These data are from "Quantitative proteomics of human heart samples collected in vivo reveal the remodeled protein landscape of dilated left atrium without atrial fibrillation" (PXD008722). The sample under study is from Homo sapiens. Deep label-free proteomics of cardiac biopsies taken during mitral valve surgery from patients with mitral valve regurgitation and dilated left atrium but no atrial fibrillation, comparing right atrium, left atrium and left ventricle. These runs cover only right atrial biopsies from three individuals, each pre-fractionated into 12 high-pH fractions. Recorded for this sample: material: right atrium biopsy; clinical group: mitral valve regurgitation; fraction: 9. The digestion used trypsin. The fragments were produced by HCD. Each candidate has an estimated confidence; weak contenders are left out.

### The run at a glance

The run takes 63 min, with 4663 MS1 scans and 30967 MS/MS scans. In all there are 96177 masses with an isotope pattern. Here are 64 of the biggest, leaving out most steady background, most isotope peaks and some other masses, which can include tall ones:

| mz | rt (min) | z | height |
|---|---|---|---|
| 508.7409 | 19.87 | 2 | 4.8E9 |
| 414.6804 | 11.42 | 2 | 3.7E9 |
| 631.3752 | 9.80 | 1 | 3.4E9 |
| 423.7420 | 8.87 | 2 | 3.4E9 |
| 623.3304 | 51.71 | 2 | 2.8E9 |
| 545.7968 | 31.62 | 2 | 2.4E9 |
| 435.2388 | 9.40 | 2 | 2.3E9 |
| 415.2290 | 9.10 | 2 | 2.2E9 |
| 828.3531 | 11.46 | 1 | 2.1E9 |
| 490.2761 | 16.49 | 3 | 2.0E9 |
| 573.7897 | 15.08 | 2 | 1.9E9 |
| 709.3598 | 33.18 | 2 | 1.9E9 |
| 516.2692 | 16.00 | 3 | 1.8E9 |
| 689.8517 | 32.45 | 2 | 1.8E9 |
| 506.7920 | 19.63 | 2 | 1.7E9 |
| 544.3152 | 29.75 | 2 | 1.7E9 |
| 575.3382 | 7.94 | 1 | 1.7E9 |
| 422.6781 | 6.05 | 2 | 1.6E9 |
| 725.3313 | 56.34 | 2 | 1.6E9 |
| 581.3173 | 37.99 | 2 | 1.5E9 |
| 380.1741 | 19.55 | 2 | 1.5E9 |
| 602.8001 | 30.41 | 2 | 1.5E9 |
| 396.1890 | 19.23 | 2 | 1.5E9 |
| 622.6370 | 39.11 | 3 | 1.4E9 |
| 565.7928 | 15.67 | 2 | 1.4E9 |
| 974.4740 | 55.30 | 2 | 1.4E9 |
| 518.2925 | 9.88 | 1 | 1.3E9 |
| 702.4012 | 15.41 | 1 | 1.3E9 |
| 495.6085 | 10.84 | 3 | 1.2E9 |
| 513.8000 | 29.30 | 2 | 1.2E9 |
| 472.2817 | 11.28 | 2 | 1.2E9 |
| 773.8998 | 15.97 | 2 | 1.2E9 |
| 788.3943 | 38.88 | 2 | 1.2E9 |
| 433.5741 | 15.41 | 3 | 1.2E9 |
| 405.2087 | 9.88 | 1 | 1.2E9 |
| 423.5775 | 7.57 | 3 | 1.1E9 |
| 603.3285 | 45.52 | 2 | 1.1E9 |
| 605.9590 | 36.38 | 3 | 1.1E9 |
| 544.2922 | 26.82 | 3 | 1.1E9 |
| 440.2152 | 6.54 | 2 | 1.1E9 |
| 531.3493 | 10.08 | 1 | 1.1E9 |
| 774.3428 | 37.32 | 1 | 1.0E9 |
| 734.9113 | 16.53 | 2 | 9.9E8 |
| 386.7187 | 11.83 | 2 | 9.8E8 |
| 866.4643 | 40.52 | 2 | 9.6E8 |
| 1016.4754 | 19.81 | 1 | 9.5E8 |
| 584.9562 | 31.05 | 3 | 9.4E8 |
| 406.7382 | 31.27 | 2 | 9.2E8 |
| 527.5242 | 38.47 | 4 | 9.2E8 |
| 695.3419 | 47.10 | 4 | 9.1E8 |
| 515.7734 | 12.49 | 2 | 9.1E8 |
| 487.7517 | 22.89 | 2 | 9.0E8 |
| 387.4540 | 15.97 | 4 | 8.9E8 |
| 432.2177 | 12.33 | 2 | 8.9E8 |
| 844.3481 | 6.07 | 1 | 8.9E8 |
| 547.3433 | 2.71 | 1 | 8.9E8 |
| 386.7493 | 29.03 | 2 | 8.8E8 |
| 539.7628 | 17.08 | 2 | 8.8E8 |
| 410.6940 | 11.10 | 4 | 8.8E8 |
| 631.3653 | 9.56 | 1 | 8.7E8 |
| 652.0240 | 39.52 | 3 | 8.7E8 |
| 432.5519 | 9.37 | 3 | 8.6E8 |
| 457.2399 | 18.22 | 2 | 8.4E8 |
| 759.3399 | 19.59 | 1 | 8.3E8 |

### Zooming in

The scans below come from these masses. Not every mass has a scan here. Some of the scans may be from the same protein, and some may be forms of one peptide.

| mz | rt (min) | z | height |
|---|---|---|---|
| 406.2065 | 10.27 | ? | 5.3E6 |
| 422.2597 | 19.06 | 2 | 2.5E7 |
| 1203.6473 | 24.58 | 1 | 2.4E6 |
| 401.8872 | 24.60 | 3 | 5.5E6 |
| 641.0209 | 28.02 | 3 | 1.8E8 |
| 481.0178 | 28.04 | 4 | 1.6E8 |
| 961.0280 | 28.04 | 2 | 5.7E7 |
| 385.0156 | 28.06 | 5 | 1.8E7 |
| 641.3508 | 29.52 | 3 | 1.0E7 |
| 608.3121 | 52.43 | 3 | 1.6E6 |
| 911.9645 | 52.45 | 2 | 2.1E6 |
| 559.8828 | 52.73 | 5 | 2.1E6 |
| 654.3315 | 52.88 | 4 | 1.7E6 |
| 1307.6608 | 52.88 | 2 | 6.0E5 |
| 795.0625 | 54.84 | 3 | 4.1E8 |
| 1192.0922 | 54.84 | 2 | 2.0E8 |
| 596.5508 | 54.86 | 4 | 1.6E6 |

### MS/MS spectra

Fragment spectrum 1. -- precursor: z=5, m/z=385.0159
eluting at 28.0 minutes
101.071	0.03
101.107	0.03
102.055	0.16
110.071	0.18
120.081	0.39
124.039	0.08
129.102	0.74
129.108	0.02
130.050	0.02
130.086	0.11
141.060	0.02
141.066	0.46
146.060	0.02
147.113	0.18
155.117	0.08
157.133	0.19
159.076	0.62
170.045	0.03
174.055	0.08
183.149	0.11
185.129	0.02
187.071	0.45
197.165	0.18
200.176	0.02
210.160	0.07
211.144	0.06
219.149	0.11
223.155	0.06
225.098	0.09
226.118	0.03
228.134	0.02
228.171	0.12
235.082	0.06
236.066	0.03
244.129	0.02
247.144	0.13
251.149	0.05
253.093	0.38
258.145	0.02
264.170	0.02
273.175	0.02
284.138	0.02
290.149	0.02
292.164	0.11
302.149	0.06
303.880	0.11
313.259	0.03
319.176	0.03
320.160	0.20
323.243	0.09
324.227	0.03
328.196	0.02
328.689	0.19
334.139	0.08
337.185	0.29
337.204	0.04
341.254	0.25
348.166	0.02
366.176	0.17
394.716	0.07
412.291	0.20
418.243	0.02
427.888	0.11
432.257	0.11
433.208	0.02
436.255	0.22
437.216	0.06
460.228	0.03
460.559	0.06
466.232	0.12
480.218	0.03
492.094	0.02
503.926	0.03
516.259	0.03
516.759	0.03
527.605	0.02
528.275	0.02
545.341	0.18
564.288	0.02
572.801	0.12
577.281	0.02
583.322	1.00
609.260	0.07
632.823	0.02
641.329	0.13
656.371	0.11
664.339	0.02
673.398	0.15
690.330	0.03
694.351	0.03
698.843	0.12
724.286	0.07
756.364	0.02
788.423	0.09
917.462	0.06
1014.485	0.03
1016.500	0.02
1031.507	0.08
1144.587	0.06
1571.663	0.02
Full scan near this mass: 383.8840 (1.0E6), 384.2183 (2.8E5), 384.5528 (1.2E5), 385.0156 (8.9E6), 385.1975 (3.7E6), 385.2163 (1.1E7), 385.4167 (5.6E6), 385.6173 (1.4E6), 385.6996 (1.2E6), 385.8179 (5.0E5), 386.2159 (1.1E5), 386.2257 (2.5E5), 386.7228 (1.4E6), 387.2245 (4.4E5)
Likeliest peptide: KVLAIDHLNEDQLREK (99%)
Fragment annotation:
  147.113 y_1
  432.257 y_3
  545.341 y_4
  273.175 y_4++
  673.398 y_5
  337.204 y_5++
  788.423 y_6
  394.716 y_6++
  917.462 y_7
  1031.507 y_8
  516.259 y_8++
  1144.587 y_9
  572.801 y_9++
  641.329 y_10++
  427.888 y_10+++
  698.843 y_11++
  466.232 y_11+++
  503.926 y_12+++
  527.605 y_13+++
  228.171 b_2
  341.254 b_3
  412.291 b_4
  129.102 y_1-H2O
  130.086 y_1-NH3
  258.145 y_2-H2O
  264.170 y_4-H2O++
  656.371 y_5-NH3
  328.196 y_5-H2O++
  328.689 y_5-NH3++
  1014.485 y_8-NH3
  564.288 y_9-NH3++
  632.823 y_10-NH3++
  690.330 y_11-NH3++
  210.160 b_2-H2O
  211.144 b_2-NH3
  323.243 b_3-H2O
  324.227 b_3-NH3
  101.107 a_1
  200.176 a_2
  313.259 a_3
  366.176 IDH internal
  437.216 AIDH internal
  480.218 DHLN internal
  101.071 immonium Q
  102.055 immonium E
  110.071 immonium H
  516.759 y_8++ 13C

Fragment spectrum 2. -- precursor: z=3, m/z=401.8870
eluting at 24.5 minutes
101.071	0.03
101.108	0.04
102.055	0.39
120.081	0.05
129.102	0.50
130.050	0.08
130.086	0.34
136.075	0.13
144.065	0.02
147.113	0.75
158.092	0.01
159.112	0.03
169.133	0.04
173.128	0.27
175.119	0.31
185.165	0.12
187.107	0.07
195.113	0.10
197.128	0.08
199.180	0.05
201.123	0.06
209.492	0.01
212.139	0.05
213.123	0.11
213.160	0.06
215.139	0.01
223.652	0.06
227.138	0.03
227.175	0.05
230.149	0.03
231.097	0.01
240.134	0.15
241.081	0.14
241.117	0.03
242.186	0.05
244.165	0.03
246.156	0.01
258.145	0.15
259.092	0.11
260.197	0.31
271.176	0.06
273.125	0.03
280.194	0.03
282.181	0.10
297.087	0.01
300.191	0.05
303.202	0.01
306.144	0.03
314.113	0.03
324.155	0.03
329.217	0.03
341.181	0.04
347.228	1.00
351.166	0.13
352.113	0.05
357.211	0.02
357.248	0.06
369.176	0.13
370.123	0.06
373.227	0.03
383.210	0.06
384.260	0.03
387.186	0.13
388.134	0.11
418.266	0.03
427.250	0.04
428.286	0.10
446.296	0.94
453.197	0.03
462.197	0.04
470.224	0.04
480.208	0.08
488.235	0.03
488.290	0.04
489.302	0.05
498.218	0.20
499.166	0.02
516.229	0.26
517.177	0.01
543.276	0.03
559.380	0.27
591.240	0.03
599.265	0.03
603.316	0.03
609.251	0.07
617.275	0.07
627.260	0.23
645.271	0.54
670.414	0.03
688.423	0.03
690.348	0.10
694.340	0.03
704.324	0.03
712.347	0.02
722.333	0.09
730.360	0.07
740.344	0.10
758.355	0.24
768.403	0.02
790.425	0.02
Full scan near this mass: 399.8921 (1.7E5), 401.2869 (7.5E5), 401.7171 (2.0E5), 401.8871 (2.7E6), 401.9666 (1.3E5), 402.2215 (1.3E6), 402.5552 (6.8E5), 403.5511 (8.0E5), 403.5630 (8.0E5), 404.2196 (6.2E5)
Likeliest peptide: KEEEELVSLK (95%)
Fragment annotation:
  147.113 y_1
  260.197 y_2
  347.228 y_3
  446.296 y_4
  223.652 y_4++
  559.380 y_5
  280.194 y_5++
  688.423 y_6
  258.145 b_2
  387.186 b_3
  516.229 b_4
  645.271 b_5
  758.355 b_6
  129.102 y_1-H2O
  130.086 y_1-NH3
  242.186 y_2-H2O
  329.217 y_3-H2O
  428.286 y_4-H2O
  215.139 y_4-NH3++
  670.414 y_6-H2O
  240.134 b_2-H2O
  241.117 b_2-NH3
  369.176 b_3-H2O
  498.218 b_4-H2O
  627.260 b_5-H2O
  740.344 b_6-H2O
  101.108 a_1
  230.149 a_2
  488.235 a_4
  617.275 a_5
  730.360 a_6
  159.112 VS-CO internal
  173.128 SL-CO internal
  185.165 LV-CO internal
  187.107 VS internal
  201.123 SL internal
  213.160 LV internal
  231.097 EE-CO internal
  241.081 EE-H2O internal
  259.092 EE internal
  282.181 LVS-H2O internal
  300.191 LVS internal
  370.123 EEE-H2O internal
  388.134 EEE internal
  517.177 EEEE internal
  102.055 immonium E

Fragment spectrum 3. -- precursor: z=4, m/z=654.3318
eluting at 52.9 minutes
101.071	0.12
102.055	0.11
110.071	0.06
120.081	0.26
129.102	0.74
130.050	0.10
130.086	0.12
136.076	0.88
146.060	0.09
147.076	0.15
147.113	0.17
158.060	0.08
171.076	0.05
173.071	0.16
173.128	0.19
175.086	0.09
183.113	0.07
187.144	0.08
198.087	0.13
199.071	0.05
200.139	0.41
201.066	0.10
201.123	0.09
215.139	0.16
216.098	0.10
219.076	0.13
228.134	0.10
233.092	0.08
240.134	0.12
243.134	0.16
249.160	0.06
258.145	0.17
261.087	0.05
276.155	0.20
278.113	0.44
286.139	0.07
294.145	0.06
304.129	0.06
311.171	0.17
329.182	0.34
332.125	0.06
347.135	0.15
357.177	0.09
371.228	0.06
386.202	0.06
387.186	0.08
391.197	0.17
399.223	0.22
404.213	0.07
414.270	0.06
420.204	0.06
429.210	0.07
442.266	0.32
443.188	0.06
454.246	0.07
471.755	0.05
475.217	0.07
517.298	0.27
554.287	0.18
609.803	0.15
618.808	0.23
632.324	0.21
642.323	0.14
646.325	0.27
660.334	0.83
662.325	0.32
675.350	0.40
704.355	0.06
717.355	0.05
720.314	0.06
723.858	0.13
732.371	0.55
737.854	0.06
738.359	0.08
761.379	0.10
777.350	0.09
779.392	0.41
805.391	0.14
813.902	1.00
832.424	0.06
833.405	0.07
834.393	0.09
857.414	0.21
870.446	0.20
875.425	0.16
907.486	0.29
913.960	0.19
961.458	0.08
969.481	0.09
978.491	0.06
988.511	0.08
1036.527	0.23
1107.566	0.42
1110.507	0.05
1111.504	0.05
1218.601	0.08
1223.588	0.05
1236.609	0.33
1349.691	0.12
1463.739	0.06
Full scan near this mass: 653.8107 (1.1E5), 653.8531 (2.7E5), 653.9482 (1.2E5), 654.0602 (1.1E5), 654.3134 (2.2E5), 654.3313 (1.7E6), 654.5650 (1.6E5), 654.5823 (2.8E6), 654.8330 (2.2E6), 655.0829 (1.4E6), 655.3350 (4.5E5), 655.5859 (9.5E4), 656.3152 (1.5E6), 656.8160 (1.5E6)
Likeliest peptide: AKELW[Dioxidation]QSIYNLEAEKFDLQEK (90%)
Fragment annotation:
  147.113 y_1
  276.155 y_2
  404.213 y_3
  517.298 y_4
  632.324 y_5
  779.392 y_6
  907.486 y_7
  454.246 y_7++
  1036.527 y_8
  1107.566 y_9
  554.287 y_9++
  1236.609 y_10
  618.808 y_10++
  1349.691 y_11
  675.350 y_11++
  1463.739 y_12
  732.371 y_12++
  813.902 y_13++
  870.446 y_14++
  913.960 y_15++
  200.139 b_2
  329.182 b_3
  442.266 b_4
  660.334 b_5
  875.425 b_7
  988.511 b_8
  129.102 y_1-H2O
  130.086 y_1-NH3
  258.145 y_2-H2O
  386.202 y_3-H2O
  387.186 y_3-NH3
  761.379 y_6-H2O
  1218.601 y_10-H2O
  609.803 y_10-H2O++
  723.858 y_12-NH3++
  805.391 y_13-NH3++
  969.481 y_16-NH3++
  183.113 b_2-NH3
  311.171 b_3-H2O
  642.323 b_5-H2O
  857.414 b_7-H2O
  429.210 b_7-H2O++
  414.270 a_4
  173.128 SI-CO internal
  198.087 QS-H2O internal
  201.123 SI internal
  215.139 EL-CO internal
  216.098 QS internal
  228.134 NL internal
  243.134 EL internal
  278.113 YN internal
  347.135 W[Dioxidation]Q internal
  357.177 NLE internal
  371.228 KEL internal
  391.197 IYN internal
  101.071 immonium Q
  102.055 immonium E
  120.081 immonium F
  136.076 immonium Y

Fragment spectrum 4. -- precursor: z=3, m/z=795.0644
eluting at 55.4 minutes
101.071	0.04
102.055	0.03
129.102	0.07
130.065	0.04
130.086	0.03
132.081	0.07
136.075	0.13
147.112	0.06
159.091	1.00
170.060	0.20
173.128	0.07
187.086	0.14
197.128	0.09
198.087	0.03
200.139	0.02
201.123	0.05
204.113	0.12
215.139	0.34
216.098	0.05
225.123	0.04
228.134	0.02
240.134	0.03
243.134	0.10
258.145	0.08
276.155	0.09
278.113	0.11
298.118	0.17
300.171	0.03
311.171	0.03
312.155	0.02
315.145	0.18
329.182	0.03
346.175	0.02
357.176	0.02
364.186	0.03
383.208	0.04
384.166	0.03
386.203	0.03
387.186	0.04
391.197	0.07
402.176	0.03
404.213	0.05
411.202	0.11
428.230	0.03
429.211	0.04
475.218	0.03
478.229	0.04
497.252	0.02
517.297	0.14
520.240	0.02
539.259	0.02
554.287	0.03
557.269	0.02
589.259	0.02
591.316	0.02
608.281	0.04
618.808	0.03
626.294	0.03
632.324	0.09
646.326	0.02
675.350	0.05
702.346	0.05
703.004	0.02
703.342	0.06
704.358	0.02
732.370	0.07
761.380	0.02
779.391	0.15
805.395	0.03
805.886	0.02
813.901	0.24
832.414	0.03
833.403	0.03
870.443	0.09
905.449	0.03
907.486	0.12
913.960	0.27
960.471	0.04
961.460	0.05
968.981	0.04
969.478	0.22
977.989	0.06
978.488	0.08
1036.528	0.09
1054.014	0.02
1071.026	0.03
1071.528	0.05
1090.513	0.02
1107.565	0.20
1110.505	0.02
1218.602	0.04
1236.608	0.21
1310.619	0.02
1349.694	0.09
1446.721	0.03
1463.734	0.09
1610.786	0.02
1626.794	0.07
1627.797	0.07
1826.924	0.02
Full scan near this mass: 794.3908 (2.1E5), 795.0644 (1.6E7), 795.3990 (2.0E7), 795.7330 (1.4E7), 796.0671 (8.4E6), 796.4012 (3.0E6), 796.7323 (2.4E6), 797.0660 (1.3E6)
Relative to scan 3, the neutral mass is about 231.13 Da lighter. Recurring here: that scan's y_10++, y_11, y_11++, y_12, y_12++, y_13++, y_14++ and y_15++. Moved by the same mass: that scan's b_5 to 429.211 (b_3 here).
Likeliest peptide: ELWQSIYNLEAEKFDLQEK (99%)
Fragment annotation:
  147.112 y_1
  276.155 y_2
  404.213 y_3
  517.297 y_4
  632.324 y_5
  779.391 y_6
  907.486 y_7
  1036.528 y_8
  1107.565 y_9
  554.287 y_9++
  1236.608 y_10
  618.808 y_10++
  1349.694 y_11
  675.350 y_11++
  1463.734 y_12
  732.370 y_12++
  1626.794 y_13
  813.901 y_13++
  870.443 y_14++
  1826.924 y_15
  913.960 y_15++
  977.989 y_16++
  1071.026 y_17++
  243.134 b_2
  429.211 b_3
  557.269 b_4
  129.102 y_1-H2O
  130.086 y_1-NH3
  258.145 y_2-H2O
  386.203 y_3-H2O
  387.186 y_3-NH3
  761.380 y_6-H2O
  1218.602 y_10-H2O
  805.395 y_13-NH3++
  905.449 y_15-NH3++
  968.981 y_16-H2O++
  969.478 y_16-NH3++
  225.123 b_2-H2O
  411.202 b_3-H2O
  539.259 b_4-H2O
  626.294 b_5-H2O
  102.055 a_1
  215.139 a_2
  173.128 SI-CO internal
  198.087 QS-H2O internal
  200.139 NL-CO internal
  201.123 SI internal
  216.098 QS internal
  228.134 NL internal
  278.113 YN internal
  300.171 LW internal
  311.171 QSI-H2O internal
  315.145 WQ internal
  329.182 QSI internal
  346.175 SIY-H2O internal
  357.176 NLE internal
  364.186 SIY internal
  384.166 WQS-H2O internal
  391.197 IYN internal
  402.176 WQS internal
  428.230 LWQ internal
  478.229 SIYN internal
  520.240 YNLE internal
  101.071 immonium Q
  136.075 immonium Y
  159.091 immonium W
  978.488 y_16++ 13C
  1071.528 y_17++ 13C
  1627.797 y_13 13C

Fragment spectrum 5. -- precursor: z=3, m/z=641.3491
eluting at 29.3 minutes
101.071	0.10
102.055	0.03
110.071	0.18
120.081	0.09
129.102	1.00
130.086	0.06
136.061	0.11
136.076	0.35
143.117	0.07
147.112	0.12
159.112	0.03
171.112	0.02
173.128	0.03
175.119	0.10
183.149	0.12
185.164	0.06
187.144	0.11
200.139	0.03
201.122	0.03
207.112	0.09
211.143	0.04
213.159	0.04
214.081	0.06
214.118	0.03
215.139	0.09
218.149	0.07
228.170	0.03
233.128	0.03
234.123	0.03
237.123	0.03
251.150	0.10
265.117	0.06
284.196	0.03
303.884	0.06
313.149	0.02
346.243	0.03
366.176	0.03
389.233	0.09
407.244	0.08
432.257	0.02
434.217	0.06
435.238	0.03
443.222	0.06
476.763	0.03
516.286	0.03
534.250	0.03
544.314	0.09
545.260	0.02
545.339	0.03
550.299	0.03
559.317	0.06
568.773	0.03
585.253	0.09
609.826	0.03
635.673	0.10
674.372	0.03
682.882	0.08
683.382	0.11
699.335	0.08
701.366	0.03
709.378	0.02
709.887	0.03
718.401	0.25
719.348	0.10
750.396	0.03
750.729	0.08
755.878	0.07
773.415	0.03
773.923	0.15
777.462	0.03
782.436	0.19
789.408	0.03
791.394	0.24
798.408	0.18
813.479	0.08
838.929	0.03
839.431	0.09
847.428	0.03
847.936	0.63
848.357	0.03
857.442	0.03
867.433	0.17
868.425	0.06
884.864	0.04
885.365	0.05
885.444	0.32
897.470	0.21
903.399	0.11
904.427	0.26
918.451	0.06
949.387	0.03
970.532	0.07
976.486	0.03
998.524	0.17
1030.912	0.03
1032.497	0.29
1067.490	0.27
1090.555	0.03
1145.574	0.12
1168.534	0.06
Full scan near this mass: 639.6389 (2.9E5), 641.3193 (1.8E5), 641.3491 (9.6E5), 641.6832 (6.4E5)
Relative to scan 1, this peptide measures about 0.98 Da heavier. The peaks in common include that scan's b_2, y_1, y_3 and y_4. Shifted by that mass, divided by the ion's charge: scan 1's y_6 to 789.408, y_7 to 918.451, y_8 to 1032.497, y_9 to 1145.574, y_11++ to 699.335.
Likeliest peptide: KVLAIDHLNEDQ[Deamidated]LREK (99%)
Fragment annotation:
  147.112 y_1
  432.257 y_3
  545.339 y_4
  789.408 y_6
  918.451 y_7
  1032.497 y_8
  1145.574 y_9
  699.335 y_11++
  755.878 y_12++
  791.394 y_13++
  847.936 y_14++
  897.470 y_15++
  228.170 b_2
  777.462 b_7
  389.233 b_7++
  129.102 y_1-H2O
  130.086 y_1-NH3
  838.929 y_14-H2O++
  839.431 y_14-NH3++
  211.143 b_2-NH3
  635.673 prec-NH3+++
  284.196 VLA internal
  366.176 IDH internal
  102.055 immonium E
  110.071 immonium H

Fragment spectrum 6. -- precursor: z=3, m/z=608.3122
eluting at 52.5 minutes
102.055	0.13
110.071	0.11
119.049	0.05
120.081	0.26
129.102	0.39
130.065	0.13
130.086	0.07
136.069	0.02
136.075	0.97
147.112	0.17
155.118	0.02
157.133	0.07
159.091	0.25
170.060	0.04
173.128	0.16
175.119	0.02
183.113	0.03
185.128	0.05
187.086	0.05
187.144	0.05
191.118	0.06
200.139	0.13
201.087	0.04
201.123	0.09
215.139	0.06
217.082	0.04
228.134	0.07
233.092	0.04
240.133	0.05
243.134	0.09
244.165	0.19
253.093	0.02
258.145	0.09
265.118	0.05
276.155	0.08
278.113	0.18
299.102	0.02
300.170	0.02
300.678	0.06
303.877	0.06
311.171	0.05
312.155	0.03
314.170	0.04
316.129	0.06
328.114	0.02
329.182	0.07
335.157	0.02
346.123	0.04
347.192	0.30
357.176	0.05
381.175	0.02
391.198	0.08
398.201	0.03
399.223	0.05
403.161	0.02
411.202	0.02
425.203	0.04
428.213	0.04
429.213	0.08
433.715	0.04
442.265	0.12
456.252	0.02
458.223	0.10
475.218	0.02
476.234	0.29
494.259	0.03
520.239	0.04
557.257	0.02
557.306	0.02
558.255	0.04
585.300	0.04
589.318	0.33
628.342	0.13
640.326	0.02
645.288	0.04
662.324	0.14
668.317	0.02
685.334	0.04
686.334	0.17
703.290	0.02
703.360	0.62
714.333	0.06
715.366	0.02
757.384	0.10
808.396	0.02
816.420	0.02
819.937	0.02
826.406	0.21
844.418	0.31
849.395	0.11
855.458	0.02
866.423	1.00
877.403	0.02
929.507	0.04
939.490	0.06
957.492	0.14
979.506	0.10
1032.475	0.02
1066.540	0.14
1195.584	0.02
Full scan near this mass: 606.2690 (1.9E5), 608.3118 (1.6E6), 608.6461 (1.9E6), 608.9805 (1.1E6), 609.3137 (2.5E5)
Relative to scan 3, this peptide measures about 791.38 Da lighter. The peaks in common include scan 3's b_2, b_3, b_4, y_1 and y_2.
Likeliest peptide: AKELWQ[Deamidated]SIYNLEAEK (99%)
Fragment annotation:
  147.112 y_1
  276.155 y_2
  347.192 y_3
  476.234 y_4
  589.318 y_5
  703.360 y_6
  866.423 y_7
  433.715 y_7++
  979.506 y_8
  1066.540 y_9
  1195.584 y_10
  200.139 b_2
  329.182 b_3
  442.265 b_4
  628.342 b_5
  757.384 b_6
  844.418 b_7
  129.102 y_1-H2O
  130.086 y_1-NH3
  258.145 y_2-H2O
  458.223 y_4-H2O
  686.334 y_6-NH3
  849.395 y_7-NH3
  425.203 y_7-NH3++
  183.113 b_2-NH3
  311.171 b_3-H2O
  312.155 b_3-NH3
  826.406 b_7-H2O
  939.490 b_8-H2O
  816.420 a_7
  173.128 SI-CO internal
  201.087 EA internal
  201.123 SI internal
  215.139 EL-CO internal
  217.082 Q[Deamidated]S internal
  228.134 NL internal
  243.134 EL internal
  278.113 YN internal
  300.170 LW internal
  314.170 LEA internal
  316.129 WQ[Deamidated] internal
  357.176 NLE internal
  391.198 IYN internal
  403.161 WQ[Deamidated]S internal
  411.202 ELW-H2O internal
  428.213 NLEA internal
  429.213 ELW internal
  520.239 YNLE internal
  557.306 KELW internal
  558.255 ELWQ[Deamidated] internal
  102.055 immonium E
  136.075 immonium Y
  159.091 immonium W

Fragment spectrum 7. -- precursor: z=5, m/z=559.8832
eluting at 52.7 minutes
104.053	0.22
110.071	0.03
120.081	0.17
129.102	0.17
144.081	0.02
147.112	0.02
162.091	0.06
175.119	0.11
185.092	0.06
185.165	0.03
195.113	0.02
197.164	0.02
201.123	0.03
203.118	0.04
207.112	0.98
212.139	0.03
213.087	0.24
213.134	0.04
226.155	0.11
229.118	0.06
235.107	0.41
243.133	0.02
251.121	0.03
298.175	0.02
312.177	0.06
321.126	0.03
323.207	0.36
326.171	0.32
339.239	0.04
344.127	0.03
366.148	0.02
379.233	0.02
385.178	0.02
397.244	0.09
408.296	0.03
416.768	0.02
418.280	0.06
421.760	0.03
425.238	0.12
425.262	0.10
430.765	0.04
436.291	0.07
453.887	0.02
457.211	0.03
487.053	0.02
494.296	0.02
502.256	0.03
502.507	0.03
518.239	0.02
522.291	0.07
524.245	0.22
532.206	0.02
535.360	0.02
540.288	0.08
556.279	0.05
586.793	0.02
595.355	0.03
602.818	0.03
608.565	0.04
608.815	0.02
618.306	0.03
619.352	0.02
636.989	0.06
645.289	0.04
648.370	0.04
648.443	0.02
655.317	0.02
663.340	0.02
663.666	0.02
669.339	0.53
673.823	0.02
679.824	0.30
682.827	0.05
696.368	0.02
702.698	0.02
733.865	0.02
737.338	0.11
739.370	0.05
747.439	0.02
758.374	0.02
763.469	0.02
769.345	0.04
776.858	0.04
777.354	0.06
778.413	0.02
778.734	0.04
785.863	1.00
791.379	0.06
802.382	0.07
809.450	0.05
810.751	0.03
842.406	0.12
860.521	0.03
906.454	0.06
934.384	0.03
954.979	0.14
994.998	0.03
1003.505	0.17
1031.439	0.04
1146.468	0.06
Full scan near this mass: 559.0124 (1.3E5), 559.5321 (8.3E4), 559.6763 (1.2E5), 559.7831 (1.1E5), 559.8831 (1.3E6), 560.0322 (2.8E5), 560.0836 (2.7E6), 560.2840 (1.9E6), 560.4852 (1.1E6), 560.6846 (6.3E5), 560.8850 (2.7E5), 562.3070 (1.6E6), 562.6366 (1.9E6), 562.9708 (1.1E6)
Likeliest peptide: SFMPN[Deamidated]LVPPKIPDGERVDFDDIHR (80%); alternatively SFMPNLVPPKIPDGERVDFDDIHR picked at isotope +1 (15%)
Fragment annotation (top candidate):
  175.119 y_1
  312.177 y_2
  425.262 y_3
  213.134 y_3++
  540.288 y_4
  655.317 y_5
  802.382 y_6
  586.793 y_9++
  679.824 y_11++
  737.338 y_12++
  785.863 y_13++
  524.245 y_13+++
  842.406 y_14++
  906.454 y_15++
  954.979 y_16++
  636.989 y_16+++
  1003.505 y_17++
  669.339 y_17+++
  810.751 y_21+++
  235.107 b_2
  366.148 b_3
  776.858 y_13-H2O++
  777.354 y_13-NH3++
  994.998 y_17-NH3++
  739.370 b_14-NH3++
  207.112 a_2
  556.279 prec-H2O^5
  185.092 PN[Deamidated]-CO internal
  195.113 PP internal
  201.123 N[Deamidated]L-CO internal
  213.087 PN[Deamidated] internal
  226.155 PK internal
  229.118 N[Deamidated]L internal
  323.207 PPK internal
  326.171 PN[Deamidated]L internal
  339.239 PKI internal
  344.127 MPN[Deamidated] internal
  425.238 PN[Deamidated]LV internal
  436.291 PPKI internal
  457.211 MPN[Deamidated]L internal
  522.291 PN[Deamidated]LVP internal
  648.370 PPKIPD internal
  104.053 immonium M
  110.071 immonium H
  120.081 immonium F

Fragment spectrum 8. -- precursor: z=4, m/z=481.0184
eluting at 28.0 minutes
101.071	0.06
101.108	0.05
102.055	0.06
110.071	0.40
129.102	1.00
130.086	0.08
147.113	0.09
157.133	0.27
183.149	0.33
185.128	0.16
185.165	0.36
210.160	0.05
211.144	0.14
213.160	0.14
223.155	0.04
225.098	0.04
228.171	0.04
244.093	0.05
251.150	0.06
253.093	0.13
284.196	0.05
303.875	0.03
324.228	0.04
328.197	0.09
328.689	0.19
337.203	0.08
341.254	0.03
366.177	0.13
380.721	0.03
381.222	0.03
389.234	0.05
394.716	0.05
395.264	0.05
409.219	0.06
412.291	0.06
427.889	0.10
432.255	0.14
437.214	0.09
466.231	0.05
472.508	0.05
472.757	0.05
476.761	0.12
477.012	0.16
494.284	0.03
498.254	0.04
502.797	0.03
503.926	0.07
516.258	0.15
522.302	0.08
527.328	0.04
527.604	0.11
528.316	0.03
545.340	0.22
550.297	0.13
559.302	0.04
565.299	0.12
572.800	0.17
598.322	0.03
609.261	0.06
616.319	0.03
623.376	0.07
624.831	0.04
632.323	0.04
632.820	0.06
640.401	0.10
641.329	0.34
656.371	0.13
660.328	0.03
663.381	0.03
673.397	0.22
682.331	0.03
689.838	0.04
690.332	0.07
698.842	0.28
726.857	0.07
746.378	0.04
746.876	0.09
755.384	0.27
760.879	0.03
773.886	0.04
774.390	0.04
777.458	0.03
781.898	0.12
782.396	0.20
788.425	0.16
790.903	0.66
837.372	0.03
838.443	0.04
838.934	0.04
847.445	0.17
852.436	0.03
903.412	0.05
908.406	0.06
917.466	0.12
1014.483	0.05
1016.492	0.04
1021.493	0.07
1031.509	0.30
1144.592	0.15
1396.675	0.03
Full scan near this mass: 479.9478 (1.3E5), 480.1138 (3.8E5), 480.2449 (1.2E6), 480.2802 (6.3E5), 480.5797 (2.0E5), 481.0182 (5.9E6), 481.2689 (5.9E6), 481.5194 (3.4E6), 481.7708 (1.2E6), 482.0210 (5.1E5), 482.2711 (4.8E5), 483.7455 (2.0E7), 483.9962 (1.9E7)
The same neutral mass as scan 1, in a different charge state and at about the same time. The peaks in common include scan 1's y_9, y_9++, y_10++, y_10+++, y_11++, y_11+++, y_12+++ and y_13+++.
Likeliest peptide: KVLAIDHLNEDQLREK (99%)
Fragment annotation:
  147.113 y_1
  432.255 y_3
  545.340 y_4
  673.397 y_5
  337.203 y_5++
  788.425 y_6
  394.716 y_6++
  917.466 y_7
  1031.509 y_8
  516.258 y_8++
  1144.592 y_9
  572.800 y_9++
  641.329 y_10++
  427.889 y_10+++
  1396.675 y_11
  698.842 y_11++
  466.231 y_11+++
  755.384 y_12++
  503.926 y_12+++
  790.903 y_13++
  527.604 y_13+++
  847.445 y_14++
  565.299 y_14+++
  598.322 y_15+++
  228.171 b_2
  341.254 b_3
  412.291 b_4
  640.401 b_6
  777.458 b_7
  389.234 b_7++
  502.797 b_9++
  624.831 b_11++
  129.102 y_1-H2O
  130.086 y_1-NH3
  527.328 y_4-H2O
  528.316 y_4-NH3
  656.371 y_5-NH3
  328.197 y_5-H2O++
  328.689 y_5-NH3++
  1014.483 y_8-NH3
  632.323 y_10-H2O++
  632.820 y_10-NH3++
  689.838 y_11-H2O++
  690.332 y_11-NH3++
  746.378 y_12-H2O++
  746.876 y_12-NH3++
  781.898 y_13-H2O++
  782.396 y_13-NH3++
  838.443 y_14-H2O++
  838.934 y_14-NH3++
  210.160 b_2-H2O
  211.144 b_2-NH3
  324.228 b_3-NH3
  395.264 b_4-NH3
  623.376 b_6-NH3
  380.721 b_7-NH3++
  494.284 b_9-NH3++
  616.319 b_11-NH3++
  101.108 a_1
  476.761 prec-NH3++++
  157.133 LA-CO internal
  185.128 LA internal
  185.165 VL-CO internal
  213.160 VL internal
  223.155 HL-CO internal
  225.098 DH-CO internal
  244.093 NE internal
  251.150 HL internal
  253.093 DH internal
  284.196 VLA internal
  366.177 IDH internal
  437.214 AIDH internal
  101.071 immonium Q
  102.055 immonium E
  110.071 immonium H
  477.012 prec-NH3++++ 13C

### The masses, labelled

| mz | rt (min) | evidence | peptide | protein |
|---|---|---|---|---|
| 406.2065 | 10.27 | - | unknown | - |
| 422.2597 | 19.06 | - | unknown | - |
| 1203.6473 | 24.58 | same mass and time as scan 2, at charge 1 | KEEEELVSLK | TNNT2 |
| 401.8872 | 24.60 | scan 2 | KEEEELVSLK | TNNT2 |
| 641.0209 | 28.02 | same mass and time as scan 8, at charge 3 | KVLAIDHLNEDQLREK | TNNT2 |
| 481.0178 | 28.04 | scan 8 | KVLAIDHLNEDQLREK | TNNT2 |
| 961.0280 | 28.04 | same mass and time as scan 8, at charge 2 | KVLAIDHLNEDQLREK | TNNT2 |
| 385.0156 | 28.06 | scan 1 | KVLAIDHLNEDQLREK | TNNT2 |
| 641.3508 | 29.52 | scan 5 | KVLAIDHLNEDQ[Deamidated]LREK | TNNT2 |
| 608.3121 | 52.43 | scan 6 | AKELWQ[Deamidated]SIYNLEAEK | TNNT2 |
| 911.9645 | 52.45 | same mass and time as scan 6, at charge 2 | AKELWQ[Deamidated]SIYNLEAEK | TNNT2 |
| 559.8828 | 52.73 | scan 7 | SFMPN[Deamidated]LVPPKIPDGERVDFDDIHR (uncertain) | TNNT2 |
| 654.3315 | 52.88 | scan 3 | AKELW[Dioxidation]QSIYNLEAEKFDLQEK | TNNT2 |
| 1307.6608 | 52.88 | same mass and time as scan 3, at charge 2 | AKELW[Dioxidation]QSIYNLEAEKFDLQEK | TNNT2 |
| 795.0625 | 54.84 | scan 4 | ELWQSIYNLEAEKFDLQEK | TNNT2 |
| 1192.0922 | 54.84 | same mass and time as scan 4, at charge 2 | ELWQSIYNLEAEKFDLQEK | TNNT2 |
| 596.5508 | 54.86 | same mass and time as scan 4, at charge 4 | ELWQSIYNLEAEKFDLQEK | TNNT2 |

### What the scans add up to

- Scans 1, 2, 3, 4, 5, 6, 7 and 8: 6 peptides of Troponin T, cardiac muscle (TNNT2, P45379). These scans cover residues 79-102, 125-134 and 227-263 of its 298 residues.